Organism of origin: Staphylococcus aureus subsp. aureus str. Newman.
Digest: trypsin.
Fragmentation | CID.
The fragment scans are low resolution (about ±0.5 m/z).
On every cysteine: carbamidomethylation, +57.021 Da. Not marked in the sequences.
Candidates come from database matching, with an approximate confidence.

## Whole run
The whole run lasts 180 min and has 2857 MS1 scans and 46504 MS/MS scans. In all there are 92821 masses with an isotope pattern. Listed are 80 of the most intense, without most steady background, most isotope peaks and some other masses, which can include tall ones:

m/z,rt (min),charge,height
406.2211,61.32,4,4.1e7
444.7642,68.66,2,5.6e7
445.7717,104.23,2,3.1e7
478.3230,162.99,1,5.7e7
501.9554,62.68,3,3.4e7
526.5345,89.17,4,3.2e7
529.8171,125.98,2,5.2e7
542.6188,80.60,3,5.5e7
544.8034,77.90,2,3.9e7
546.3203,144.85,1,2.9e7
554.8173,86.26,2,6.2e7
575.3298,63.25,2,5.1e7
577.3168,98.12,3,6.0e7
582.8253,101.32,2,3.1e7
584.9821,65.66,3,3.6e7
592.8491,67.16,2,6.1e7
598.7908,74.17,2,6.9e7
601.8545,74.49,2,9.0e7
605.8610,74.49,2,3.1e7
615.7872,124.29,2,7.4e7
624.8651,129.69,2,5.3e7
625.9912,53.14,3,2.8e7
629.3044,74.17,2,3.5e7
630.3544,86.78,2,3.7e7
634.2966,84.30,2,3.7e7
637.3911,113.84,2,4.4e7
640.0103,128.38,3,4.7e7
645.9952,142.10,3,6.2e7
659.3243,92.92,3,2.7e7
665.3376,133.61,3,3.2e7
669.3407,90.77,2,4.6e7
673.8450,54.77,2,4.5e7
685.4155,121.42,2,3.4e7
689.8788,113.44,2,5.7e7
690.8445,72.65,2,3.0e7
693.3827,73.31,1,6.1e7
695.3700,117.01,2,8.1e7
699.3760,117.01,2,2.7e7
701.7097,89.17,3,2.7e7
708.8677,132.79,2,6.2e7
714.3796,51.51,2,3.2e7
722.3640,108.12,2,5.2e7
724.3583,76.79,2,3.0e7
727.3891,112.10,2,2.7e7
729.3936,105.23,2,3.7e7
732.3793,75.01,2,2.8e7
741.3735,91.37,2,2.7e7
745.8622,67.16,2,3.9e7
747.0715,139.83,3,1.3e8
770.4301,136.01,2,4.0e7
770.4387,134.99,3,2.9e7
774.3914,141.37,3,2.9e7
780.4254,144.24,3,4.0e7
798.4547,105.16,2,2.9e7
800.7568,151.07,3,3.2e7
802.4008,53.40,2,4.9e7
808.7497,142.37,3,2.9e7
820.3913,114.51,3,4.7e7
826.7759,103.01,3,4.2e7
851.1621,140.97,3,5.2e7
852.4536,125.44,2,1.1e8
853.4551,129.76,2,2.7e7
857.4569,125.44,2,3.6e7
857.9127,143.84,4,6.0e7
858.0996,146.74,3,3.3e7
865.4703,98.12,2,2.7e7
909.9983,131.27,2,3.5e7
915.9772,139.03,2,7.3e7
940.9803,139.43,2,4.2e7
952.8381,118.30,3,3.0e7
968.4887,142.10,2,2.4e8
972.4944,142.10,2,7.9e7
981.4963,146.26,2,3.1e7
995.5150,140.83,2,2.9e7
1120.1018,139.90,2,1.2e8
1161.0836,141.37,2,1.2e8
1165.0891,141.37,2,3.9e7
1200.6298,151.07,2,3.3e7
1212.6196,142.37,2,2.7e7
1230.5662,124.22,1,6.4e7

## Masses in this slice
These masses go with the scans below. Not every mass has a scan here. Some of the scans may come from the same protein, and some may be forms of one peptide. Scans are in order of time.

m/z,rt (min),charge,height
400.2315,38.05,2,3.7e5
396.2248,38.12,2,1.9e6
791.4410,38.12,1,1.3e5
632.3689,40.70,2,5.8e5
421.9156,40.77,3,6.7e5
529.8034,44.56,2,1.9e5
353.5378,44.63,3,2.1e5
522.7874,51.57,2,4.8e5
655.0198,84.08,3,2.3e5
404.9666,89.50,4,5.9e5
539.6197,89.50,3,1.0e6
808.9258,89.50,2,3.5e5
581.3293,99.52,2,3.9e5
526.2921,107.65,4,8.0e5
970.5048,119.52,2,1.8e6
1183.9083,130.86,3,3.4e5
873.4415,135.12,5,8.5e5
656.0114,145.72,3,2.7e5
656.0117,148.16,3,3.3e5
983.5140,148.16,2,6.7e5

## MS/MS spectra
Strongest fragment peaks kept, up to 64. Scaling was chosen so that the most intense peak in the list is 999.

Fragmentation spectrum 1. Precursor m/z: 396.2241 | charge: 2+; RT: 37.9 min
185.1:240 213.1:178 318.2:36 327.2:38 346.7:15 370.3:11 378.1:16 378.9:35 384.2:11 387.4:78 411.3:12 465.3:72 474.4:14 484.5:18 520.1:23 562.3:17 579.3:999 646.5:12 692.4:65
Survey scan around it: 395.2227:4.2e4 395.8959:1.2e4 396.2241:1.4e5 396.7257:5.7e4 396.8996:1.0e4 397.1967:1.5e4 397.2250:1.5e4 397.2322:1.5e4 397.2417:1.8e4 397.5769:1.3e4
Proposed peptides:
#1 VINFGNK: 0.99
Source protein: Thioredoxin reductase (trxB, P66010)
Matched peaks: y3 +GNK at 318.2, y4 +F at 465.3, y5 +N at 579.3, y6 +I at 692.4, b2 +VI at 213.1, b3 +N at 327.2, a2 at 185.1, precursor-18^2 at 387.4

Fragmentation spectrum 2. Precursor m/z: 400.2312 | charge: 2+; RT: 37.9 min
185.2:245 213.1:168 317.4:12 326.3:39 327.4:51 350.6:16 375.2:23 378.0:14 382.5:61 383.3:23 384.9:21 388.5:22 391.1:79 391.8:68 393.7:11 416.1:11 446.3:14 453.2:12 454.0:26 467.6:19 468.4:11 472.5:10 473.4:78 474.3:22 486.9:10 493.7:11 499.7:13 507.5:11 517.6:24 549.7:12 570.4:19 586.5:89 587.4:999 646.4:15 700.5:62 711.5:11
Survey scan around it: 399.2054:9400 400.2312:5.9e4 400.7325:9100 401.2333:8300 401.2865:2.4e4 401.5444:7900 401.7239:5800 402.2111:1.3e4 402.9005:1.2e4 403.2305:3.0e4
Relative to scan 1, this peptide measures about 8.01 Da heavier. Shared peaks include that scan's b2 and b3. Moved by the same mass: scan 1's y3 to 326.3, y4 to 473.4, y5 to 587.4, y6 to 700.5.
Proposed peptides:
#1 VINFGNK[Label:13C(6)15N(2)]: 0.98
Source protein: Thioredoxin reductase (trxB, P66010)
Matched peaks: y3 +GNK[Label:13C(6)15N(2)] at 326.3, y4 +F at 473.4, y5 +N at 587.4, y6 +I at 700.5, b2 +VI at 213.1, b3 +N at 327.4, b4 +F at 474.3, a2 at 185.2

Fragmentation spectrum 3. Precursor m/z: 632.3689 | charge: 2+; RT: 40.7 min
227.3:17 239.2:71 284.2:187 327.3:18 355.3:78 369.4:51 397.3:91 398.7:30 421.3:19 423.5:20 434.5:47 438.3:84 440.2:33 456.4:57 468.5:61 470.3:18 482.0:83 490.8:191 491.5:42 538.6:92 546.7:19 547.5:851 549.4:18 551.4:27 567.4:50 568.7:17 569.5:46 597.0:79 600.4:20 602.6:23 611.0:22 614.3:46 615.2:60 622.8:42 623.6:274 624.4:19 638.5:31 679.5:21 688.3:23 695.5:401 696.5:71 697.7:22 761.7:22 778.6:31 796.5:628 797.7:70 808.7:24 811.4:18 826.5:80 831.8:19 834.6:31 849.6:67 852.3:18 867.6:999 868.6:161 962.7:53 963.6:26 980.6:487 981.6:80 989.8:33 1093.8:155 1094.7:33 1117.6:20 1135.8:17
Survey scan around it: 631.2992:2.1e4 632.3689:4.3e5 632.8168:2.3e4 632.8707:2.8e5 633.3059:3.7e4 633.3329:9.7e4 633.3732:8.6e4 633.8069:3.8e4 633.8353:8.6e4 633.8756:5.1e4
Proposed peptides:
#1 AVIIATGAEYKK: 0.99
Source protein: Thioredoxin reductase (trxB, P66010)
Matched peaks: y3 +YKK at 438.3, y4 +E at 567.4, y5 +A at 638.5, y6 +G at 695.5, y7 +T at 796.5, y8 +A at 867.6, y8^2 at 434.5, y9 +I at 980.6, y9^2 at 490.8, y10 +I at 1093.8, y10^2 at 547.5, y11^2 +V at 597.0, b3 +AVI at 284.2, b4 +I at 397.3, b5 +A at 468.5, b6 +T at 569.5, b9 +GAE at 826.5, b10 +Y at 989.8, b11 +K at 1117.6, y7-18 at 778.6, y8-18 at 849.6, y9-18 at 962.7, y9-18^2 at 482.0, y10-18^2 at 538.6, b6-18 at 551.4, b8-18 at 679.5, b9-18 at 808.7, a4 at 369.4, precursor-18^2 at 623.6, y6 13C at 696.5, y7 13C at 797.7, y8 13C at 868.6, y9 13C at 981.6, y10 13C at 1094.7

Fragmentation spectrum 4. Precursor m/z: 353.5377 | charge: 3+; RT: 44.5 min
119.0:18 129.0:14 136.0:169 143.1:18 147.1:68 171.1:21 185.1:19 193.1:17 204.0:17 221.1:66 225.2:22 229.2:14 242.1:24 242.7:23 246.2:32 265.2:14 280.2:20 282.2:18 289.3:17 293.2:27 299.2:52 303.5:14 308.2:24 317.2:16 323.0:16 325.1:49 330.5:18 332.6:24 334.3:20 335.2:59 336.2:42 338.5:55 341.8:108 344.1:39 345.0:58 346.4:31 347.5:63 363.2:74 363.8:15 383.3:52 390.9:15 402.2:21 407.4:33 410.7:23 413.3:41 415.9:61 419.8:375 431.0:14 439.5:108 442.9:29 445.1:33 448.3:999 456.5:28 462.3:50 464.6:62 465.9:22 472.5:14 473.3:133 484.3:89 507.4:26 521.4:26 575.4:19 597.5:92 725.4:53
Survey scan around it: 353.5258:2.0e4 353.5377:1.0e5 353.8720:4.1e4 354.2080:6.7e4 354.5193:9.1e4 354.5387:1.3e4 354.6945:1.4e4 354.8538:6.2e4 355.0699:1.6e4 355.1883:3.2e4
Proposed peptides:
#1 YGIQLTHVK: 0.99
Source protein: Coproporphyrin III ferrochelatase (cpfC, P64124)
Matched peaks: y1 +K at 147.1, y2 +V at 246.2, y3 +H at 383.3, y4 +T at 484.3, y5 +L at 597.5, y6 +Q at 725.4, y6^2 at 363.2, y7^2 +I at 419.8, y8^2 +G at 448.3, b2 +YG at 221.1, b3 +I at 334.3, b4 +Q at 462.3, b7^2 +LTH at 407.4, y8-18^2 at 439.5, immonium Y at 136.0

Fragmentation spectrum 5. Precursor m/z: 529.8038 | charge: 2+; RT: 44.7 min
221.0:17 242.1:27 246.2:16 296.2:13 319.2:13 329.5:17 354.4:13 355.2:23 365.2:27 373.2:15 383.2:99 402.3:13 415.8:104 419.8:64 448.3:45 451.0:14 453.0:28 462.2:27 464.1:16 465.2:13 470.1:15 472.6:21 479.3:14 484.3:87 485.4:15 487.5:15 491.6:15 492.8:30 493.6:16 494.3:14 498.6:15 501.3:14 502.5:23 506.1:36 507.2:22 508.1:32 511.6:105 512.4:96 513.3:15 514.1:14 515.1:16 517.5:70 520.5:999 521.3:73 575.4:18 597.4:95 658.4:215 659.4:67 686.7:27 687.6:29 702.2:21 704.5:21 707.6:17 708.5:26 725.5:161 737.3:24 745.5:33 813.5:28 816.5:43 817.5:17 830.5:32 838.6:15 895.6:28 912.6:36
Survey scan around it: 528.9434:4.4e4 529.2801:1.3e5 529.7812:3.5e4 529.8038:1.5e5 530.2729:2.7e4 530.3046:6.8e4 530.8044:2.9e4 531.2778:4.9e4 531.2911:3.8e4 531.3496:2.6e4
Same neutral mass as scan 4, at another charge and at about the same time. Recurring here: that scan's b4, y3, y4, y5, y6 and y7^2.
Proposed peptides:
#1 YGIQLTHVK: 0.99
Source protein: Coproporphyrin III ferrochelatase (cpfC, P64124)
Matched peaks: y3 +HVK at 383.2, y4 +T at 484.3, y5 +L at 597.4, y6 +Q at 725.5, y7^2 +I at 419.8, b4 at 462.2, b7 +LTH at 813.5, b8 +V at 912.6, y3-18 at 365.2, y6-17 at 708.5, b6-18 at 658.4, precursor-18^2 at 520.5, y4 13C at 485.4

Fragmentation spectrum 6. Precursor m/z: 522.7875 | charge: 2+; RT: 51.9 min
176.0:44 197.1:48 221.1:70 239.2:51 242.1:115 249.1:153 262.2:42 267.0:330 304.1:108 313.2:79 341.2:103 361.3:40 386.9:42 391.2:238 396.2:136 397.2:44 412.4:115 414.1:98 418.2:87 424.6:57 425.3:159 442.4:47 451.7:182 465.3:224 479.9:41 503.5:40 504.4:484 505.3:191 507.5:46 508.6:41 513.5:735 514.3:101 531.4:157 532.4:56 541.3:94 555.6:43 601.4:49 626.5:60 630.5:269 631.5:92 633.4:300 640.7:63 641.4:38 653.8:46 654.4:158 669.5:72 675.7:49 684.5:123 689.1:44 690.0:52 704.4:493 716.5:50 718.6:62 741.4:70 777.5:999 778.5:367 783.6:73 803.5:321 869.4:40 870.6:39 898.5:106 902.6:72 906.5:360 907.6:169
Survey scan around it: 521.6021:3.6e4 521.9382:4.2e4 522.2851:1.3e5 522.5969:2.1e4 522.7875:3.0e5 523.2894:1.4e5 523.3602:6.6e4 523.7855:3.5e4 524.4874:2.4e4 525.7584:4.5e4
Proposed peptides:
#1 HEFVLSGVR isolated at M+1: 0.90
Source protein: Probable glycine dehydrogenase (decarboxylating) subunit 2 (gcvPB, A6QH79)
Matched peaks: y4 at 418.2, y5 +L at 531.4, y6 +V at 630.5, y7 +F at 777.5, y8 +E at 906.5, b2 +HE at 267.0, b3 +F at 414.1, b5 +VL at 626.5, b8 +SGV at 869.4, y3-18 at 313.2, b2-18 at 249.1, b3-18 at 396.2, a2 at 239.2, precursor-18^2 at 513.5, y5 13C at 532.4, y6 13C at 631.5, y7 13C at 778.5, y8 13C at 907.6

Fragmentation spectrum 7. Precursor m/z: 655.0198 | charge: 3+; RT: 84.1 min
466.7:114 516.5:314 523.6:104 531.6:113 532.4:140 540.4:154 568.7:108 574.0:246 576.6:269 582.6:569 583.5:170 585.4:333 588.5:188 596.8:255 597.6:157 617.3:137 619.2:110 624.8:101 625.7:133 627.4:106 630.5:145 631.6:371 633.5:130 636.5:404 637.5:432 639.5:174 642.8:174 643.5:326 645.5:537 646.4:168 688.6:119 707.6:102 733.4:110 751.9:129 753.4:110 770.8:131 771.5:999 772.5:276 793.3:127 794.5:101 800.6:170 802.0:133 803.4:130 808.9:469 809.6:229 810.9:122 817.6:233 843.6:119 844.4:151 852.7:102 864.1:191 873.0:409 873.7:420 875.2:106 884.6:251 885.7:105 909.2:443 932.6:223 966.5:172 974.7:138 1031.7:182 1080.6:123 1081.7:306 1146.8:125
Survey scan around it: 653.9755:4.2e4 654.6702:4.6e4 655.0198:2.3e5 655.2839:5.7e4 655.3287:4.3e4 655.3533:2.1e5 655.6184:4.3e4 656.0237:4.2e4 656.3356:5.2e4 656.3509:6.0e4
Proposed peptides:
#1 AFKNDKIDFIWSHTLK: 0.99
Source protein: Thioredoxin reductase (trxB, P66010)
Matched peaks: y5 at 585.4, y6 +W at 771.5, y7 +I at 884.6, y8 +F at 1031.7, y8^2 at 516.5, y9 +D at 1146.8, y9^2 at 574.0, y10^2 +I at 630.5, y13^2 +NDK at 808.9, y14^2 +K at 873.0, y14^3 at 582.6, y15^3 +F at 631.6, b7 at 817.6, b8 +D at 932.6, b9^2 +F at 540.4, b12^2 +IWS at 733.4, b13^2 +H at 802.0, b14^2 +T at 852.7, b15^2 +L at 909.2, b9-18^2 at 531.6, y6 13C at 772.5, y7 13C at 885.7

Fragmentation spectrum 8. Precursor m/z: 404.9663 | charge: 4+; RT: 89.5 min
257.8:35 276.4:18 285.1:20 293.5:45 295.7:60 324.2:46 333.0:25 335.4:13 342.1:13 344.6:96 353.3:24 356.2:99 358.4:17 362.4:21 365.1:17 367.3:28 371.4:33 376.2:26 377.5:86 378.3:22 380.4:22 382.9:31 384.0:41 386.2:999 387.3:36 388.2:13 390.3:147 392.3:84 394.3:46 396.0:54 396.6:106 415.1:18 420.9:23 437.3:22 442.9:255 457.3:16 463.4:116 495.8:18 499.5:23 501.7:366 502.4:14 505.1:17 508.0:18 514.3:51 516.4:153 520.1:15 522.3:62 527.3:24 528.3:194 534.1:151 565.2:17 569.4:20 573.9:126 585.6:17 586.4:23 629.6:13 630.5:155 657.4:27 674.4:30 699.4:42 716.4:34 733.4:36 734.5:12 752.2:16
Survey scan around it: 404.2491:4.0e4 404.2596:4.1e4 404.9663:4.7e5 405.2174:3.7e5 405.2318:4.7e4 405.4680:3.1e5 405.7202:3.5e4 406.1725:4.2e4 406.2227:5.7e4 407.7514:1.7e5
Against scan 7, this peptide measures about 346.20 Da lighter. Shared peaks include that scan's y8^2, y9^2 and y10^2. Moved by the same mass, divided by the ion's charge: scan 7's b8 to 586.4 (b5 here), b9^2 to 367.3 (b6^2 here).
Proposed peptides:
#1 NDKIDFIWSHTLK: 0.99
Source protein: Thioredoxin reductase (trxB, P66010)
Matched peaks: y6^2 at 386.2, y7^2 +I at 442.9, y8^2 +F at 516.4, y8^3 at 344.6, y9^2 +D at 573.9, y10^2 +I at 630.5, y11^3 +K at 463.4, y12^3 +D at 501.7, b5 at 586.4, b6 +F at 733.4, b6^2 at 367.3, b6 13C at 734.5

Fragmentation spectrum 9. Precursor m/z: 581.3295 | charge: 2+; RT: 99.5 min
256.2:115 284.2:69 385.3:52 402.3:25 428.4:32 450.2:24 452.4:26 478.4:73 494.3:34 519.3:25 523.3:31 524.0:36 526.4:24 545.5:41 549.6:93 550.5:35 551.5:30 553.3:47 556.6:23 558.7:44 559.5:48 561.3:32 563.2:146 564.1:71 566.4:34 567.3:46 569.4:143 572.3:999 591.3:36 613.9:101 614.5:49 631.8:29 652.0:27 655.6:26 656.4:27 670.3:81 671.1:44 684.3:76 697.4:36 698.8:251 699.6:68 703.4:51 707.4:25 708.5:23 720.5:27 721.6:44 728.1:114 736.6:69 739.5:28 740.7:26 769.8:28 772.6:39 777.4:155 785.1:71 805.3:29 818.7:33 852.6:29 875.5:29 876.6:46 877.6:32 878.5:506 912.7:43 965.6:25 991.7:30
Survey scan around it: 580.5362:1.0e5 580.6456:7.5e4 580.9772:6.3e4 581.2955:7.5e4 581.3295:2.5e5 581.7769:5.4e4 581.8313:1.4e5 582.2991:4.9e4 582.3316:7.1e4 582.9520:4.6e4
Proposed peptides: no confident match

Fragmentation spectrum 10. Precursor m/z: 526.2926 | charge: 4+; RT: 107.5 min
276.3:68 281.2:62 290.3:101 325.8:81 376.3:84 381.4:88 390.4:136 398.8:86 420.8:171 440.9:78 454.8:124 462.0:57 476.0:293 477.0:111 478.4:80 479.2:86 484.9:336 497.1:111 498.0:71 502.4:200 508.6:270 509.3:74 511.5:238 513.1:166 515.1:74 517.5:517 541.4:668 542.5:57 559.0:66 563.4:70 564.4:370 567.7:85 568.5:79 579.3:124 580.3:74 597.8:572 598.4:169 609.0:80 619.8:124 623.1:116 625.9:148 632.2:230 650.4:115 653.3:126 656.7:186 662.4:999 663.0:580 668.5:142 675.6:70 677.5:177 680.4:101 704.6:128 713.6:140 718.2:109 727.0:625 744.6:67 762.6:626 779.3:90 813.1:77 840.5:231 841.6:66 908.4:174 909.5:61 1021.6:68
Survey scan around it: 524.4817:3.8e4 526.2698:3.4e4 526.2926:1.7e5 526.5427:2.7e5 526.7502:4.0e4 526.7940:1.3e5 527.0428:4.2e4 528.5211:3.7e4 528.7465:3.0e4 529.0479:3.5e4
Proposed peptides: no confident match

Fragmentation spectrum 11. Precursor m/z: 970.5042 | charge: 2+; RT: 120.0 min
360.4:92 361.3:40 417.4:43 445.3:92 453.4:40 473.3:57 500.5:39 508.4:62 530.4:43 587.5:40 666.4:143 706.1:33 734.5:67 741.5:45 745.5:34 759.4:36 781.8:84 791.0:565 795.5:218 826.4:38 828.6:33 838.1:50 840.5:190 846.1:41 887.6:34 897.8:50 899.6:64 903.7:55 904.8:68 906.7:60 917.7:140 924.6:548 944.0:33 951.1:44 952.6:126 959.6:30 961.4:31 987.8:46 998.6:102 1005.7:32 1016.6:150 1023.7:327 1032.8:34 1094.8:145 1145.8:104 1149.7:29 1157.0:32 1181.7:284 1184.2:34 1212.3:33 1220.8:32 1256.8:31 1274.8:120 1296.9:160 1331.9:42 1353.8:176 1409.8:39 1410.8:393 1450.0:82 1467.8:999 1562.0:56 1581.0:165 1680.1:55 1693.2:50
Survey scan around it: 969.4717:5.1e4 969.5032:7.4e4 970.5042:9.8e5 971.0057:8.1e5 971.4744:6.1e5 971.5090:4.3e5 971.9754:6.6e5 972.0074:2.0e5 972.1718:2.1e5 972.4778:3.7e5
Proposed peptides:
#1 LFVIGGGDSAVEEGTFLTK: 0.99
Source protein: Thioredoxin reductase (trxB, P66010)
Matched peaks: y4 at 508.4, y6 +GT at 666.4, y7 +E at 795.5, y8 +E at 924.6, y9 +V at 1023.7, y10 +A at 1094.8, y11 +S at 1181.7, y12 +D at 1296.9, y13 +G at 1353.8, y14 +G at 1410.8, y14^2 at 706.1, y15 +G at 1467.8, y15^2 at 734.5, y16 +I at 1581.0, y16^2 at 791.0, y17 +V at 1680.1, y17^2 at 840.5, b3 +LFV at 360.4, b5 +IG at 530.4, b6 +G at 587.5, b10 at 917.7, b11 +V at 1016.6, b12 +E at 1145.8, b13 +E at 1274.8, y8-18 at 906.7, y9-18 at 1005.7, b8-18 at 741.5, b9-18 at 828.6, b10-18 at 899.6, b11-18 at 998.6, b13-18 at 1256.8, b16-18 at 1562.0, a4 at 445.3

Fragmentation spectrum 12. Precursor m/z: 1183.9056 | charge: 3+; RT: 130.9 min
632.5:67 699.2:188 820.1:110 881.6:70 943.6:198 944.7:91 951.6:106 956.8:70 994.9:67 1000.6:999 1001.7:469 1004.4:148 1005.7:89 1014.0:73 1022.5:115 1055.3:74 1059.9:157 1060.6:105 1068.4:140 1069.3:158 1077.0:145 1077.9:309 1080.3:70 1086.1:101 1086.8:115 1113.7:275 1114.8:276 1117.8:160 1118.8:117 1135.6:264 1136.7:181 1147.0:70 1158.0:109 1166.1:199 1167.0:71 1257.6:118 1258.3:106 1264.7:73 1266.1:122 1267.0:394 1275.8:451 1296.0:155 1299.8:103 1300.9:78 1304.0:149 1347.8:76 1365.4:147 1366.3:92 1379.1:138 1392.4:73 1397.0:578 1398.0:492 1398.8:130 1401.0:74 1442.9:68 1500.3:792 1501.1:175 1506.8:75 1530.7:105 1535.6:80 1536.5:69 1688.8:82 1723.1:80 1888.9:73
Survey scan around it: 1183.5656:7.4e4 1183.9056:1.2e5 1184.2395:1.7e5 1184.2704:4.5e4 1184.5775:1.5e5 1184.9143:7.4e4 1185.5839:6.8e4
Proposed peptides:
#1 EQSNIEHIAIGWQSEGNTGTPWLGPDVQDLTR isolated at M+1: 0.50
#2 EQSNIEHIAIGWQSEGN[Deamidated]TGTPWLGPDVQDLTR: 0.30
A deamidated peptide is hard to tell from a heavier isotope of the unmodified one.
Source protein: Coproporphyrin III ferrochelatase (cpfC, P64124), if the peptide is right
Matched peaks under the best match: y5 at 632.5, y8 +PDV at 943.6, y9 +G at 1000.6, y10 +L at 1113.7, y11 +W at 1299.8, y12 +P at 1397.0, y12^2 at 699.2, y20^2 at 1086.1, y29^3 at 1069.3, b8 at 951.6, b10 +AI at 1135.6, b13 +GWQ at 1506.8, b15 +SE at 1723.1, b20^2 at 1077.0, b24^2 at 1304.0, b16-18^2 at 881.6, y8 13C at 944.7, y9 13C at 1001.7, b10 13C at 1136.7, y11 13C at 1300.9, y12 13C at 1398.0

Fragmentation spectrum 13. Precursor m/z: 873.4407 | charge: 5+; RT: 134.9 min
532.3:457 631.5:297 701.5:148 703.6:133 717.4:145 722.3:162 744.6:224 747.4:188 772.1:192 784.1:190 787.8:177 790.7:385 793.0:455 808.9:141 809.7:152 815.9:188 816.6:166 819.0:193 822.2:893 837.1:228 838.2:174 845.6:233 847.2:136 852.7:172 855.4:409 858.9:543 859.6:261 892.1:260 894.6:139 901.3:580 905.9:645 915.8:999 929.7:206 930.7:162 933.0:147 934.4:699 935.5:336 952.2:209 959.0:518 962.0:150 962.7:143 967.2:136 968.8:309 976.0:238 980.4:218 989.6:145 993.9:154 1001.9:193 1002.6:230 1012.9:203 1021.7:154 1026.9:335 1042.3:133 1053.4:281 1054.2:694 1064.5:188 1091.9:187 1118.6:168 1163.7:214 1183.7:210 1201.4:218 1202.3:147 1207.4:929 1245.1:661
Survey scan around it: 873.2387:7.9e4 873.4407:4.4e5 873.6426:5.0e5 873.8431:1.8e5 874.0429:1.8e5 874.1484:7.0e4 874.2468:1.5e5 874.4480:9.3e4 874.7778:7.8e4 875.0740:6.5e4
Proposed peptides:
#1 RPSEEELQDLKDRYEFIGGLSPLAGTTDDQADALVSALNK isolated at M+1: 0.90
Source protein: Coproporphyrin III ferrochelatase (cpfC, P64124)
Matched peaks: y5 at 532.3, y6 +V at 631.5, y7 +L at 744.6, b20^3 at 793.0, b21^3 +S at 822.2, b24^3 +PLA at 915.8, b33^3 at 1207.4, b34^3 or y12 at 1245.1

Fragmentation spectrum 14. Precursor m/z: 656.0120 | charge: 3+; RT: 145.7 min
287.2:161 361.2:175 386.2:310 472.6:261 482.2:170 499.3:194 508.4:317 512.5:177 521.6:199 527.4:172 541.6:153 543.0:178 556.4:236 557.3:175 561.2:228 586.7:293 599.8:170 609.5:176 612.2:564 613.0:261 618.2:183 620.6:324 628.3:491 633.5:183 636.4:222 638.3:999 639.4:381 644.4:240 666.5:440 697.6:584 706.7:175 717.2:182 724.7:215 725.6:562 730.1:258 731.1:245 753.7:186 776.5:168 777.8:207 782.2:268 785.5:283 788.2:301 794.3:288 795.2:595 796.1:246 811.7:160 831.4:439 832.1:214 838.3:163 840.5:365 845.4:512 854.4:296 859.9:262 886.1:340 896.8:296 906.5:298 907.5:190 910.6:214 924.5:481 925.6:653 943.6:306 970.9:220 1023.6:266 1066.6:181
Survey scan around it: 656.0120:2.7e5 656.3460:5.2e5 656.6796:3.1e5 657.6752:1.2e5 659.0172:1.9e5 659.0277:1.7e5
Against scan 11, the neutral mass is about 26.02 Da heavier. Recurring here: that scan's y4, y6, y8, y9 and y17^2. Shifted by that mass: that scan's b3 to 386.2, b5 to 556.4, b10 to 943.6.
Proposed peptides:
#1 [Delta:H(2)C(2)]-LFVIGGGDSAVEEGTFLTK: 0.85
Source protein: Thioredoxin reductase (trxB, P66010)
Matched peaks: y3 +LTK at 361.2, y4 +F at 508.4, y5 +T at 609.5, y6 +G at 666.5, y8 +EE at 924.5, y9 +V at 1023.6, y9^2 at 512.5, y17^2 at 840.5, b2 +[Delta:H(2)C(2)]-LF at 287.2, b3 +V at 386.2, b5 +IG at 556.4, b8 +GGD at 785.5, b10 +SA at 943.6, b10^2 at 472.6, b12^2 +VE at 586.7, b15^2 +EGT at 730.1, b18^2 +FLT at 910.6, y8-18 at 906.5

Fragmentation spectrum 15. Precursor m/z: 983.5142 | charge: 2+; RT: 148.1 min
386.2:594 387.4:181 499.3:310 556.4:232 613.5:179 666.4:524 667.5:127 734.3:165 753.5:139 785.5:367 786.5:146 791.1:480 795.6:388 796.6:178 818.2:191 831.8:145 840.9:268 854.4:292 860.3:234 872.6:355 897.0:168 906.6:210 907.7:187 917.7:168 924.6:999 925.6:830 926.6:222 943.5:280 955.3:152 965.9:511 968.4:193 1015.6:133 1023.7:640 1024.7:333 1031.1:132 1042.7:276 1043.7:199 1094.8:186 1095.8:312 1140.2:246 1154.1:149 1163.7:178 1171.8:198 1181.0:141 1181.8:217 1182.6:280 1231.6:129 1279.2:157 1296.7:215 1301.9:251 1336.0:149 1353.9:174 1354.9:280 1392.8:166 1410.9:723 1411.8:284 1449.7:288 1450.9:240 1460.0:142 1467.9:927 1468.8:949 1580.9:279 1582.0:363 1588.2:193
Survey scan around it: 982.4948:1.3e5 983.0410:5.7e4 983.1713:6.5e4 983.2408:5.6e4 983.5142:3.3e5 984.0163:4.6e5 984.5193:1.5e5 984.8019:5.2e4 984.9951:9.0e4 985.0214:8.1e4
Same neutral mass as scan 14, in a different charge state, but 2 min later. Shared peaks include that scan's b3, b5, b8, b10, y6, y8 and y9.
Proposed peptides:
#1 [Delta:H(2)C(2)]-LFVIGGGDSAVEEGTFLTK: 0.90
Source protein: Thioredoxin reductase (trxB, P66010)
Matched peaks: y6 at 666.4, y7 +E at 795.6, y8 +E at 924.6, y9 +V at 1023.7, y10 +A at 1094.8, y11 +S at 1181.8, y12 +D at 1296.7, y13 +G at 1353.9, y14 +G at 1410.9, y15 +G at 1467.9, y16 +I at 1580.9, y16^2 at 791.1, b3 +[Delta:H(2)C(2)]-LFV at 386.2, b4 +I at 499.3, b5 +G at 556.4, b6 +G at 613.5, b8 +GD at 785.5, b9 +S at 872.6, b10 +A at 943.5, b11 +V at 1042.7, b12 +E at 1171.8, y8-18 at 906.6, y11-18 at 1163.7, y14-18 at 1392.8, y6 13C at 667.5, b8 13C at 786.5, y7 13C at 796.6, y9 13C at 1024.7, b11 13C at 1043.7, y14 13C at 1411.8, y15 13C at 1468.8

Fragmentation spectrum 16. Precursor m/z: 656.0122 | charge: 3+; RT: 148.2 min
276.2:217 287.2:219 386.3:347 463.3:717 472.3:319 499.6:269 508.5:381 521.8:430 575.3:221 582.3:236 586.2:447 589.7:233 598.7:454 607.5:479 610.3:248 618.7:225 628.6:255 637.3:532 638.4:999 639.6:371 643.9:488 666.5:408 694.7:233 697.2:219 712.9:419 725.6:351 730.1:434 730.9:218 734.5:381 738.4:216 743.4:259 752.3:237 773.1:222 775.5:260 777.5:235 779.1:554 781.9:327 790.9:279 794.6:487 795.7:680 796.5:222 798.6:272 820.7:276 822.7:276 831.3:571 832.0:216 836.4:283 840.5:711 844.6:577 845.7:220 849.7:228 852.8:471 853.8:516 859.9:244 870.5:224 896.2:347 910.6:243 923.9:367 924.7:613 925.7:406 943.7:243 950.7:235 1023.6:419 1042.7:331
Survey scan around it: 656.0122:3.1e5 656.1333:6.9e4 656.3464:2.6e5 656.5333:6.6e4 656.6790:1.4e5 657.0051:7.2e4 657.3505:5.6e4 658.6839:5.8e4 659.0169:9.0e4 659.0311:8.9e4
Proposed peptides:
#1 [Delta:H(2)C(2)]-LFVIGGGDSAVEEGTFLTK: 0.25
Source protein: Thioredoxin reductase (trxB, P66010), if the peptide is right
Matched peaks: y4 at 508.5, y6 +GT at 666.5, y7 +E at 795.7, y8 +E at 924.7, y9 +V at 1023.6, y15^2 at 734.5, y16^2 +I at 790.9, y17^2 +V at 840.5, b2 +[Delta:H(2)C(2)]-LF at 287.2, b3 +V at 386.3, b4 +I at 499.6, b10 at 943.7, b10^2 at 472.3, b11 +V at 1042.7, b11^2 at 521.8, b15^2 at 730.1, b17^2 +FL at 859.9, b18^2 +T at 910.6, y7-18 at 777.5, y14-18^2 at 697.2, b16-18^2 at 794.6, y8 13C at 925.7

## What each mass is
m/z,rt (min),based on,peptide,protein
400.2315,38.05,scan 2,VINFGNK[Label:13C(6)15N(2)],trxB
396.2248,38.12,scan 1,VINFGNK,trxB
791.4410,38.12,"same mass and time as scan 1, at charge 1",VINFGNK,trxB
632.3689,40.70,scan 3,AVIIATGAEYKK,trxB
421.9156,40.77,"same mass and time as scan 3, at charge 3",AVIIATGAEYKK,trxB
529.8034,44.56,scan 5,YGIQLTHVK,cpfC
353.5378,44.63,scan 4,YGIQLTHVK,cpfC
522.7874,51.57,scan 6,HEFVLSGVR isolated at M+1,gcvPB
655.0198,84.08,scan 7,AFKNDKIDFIWSHTLK,trxB
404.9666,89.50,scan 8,NDKIDFIWSHTLK,trxB
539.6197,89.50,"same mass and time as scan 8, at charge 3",NDKIDFIWSHTLK,trxB
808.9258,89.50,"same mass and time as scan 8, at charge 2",NDKIDFIWSHTLK,trxB
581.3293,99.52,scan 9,unlabelled,-
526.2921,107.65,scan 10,unlabelled,-
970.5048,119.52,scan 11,LFVIGGGDSAVEEGTFLTK,trxB
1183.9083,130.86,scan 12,EQSNIEHIAIGWQSEGNTGTPWLGPDVQDLTR isolated at M+1 (uncertain),"cpfC, if the peptide is right"
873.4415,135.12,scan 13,RPSEEELQDLKDRYEFIGGLSPLAGTTDDQADALVSALNK isolated at M+1,cpfC
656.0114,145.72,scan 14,[Delta:H(2)C(2)]-LFVIGGGDSAVEEGTFLTK,trxB
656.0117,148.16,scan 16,[Delta:H(2)C(2)]-LFVIGGGDSAVEEGTFLTK (only a guess),"trxB, if the peptide is right"
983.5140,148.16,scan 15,[Delta:H(2)C(2)]-LFVIGGGDSAVEEGTFLTK,trxB

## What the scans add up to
- Scans 1, 2, 3, 7, 8, 11, 14 and 15: 5 peptides of Thioredoxin reductase (trxB, P66010). These scans cover residues 94-100, 106-117, 147-165 and 189-204 of its 311 residues. Scan 16 may belong here too.
- Scans 4, 5 and 13: 2 peptides of Coproporphyrin III ferrochelatase (cpfC, P64124). These scans cover residues 33-72 and 135-143 of its 307 residues. Scan 12 may belong here too.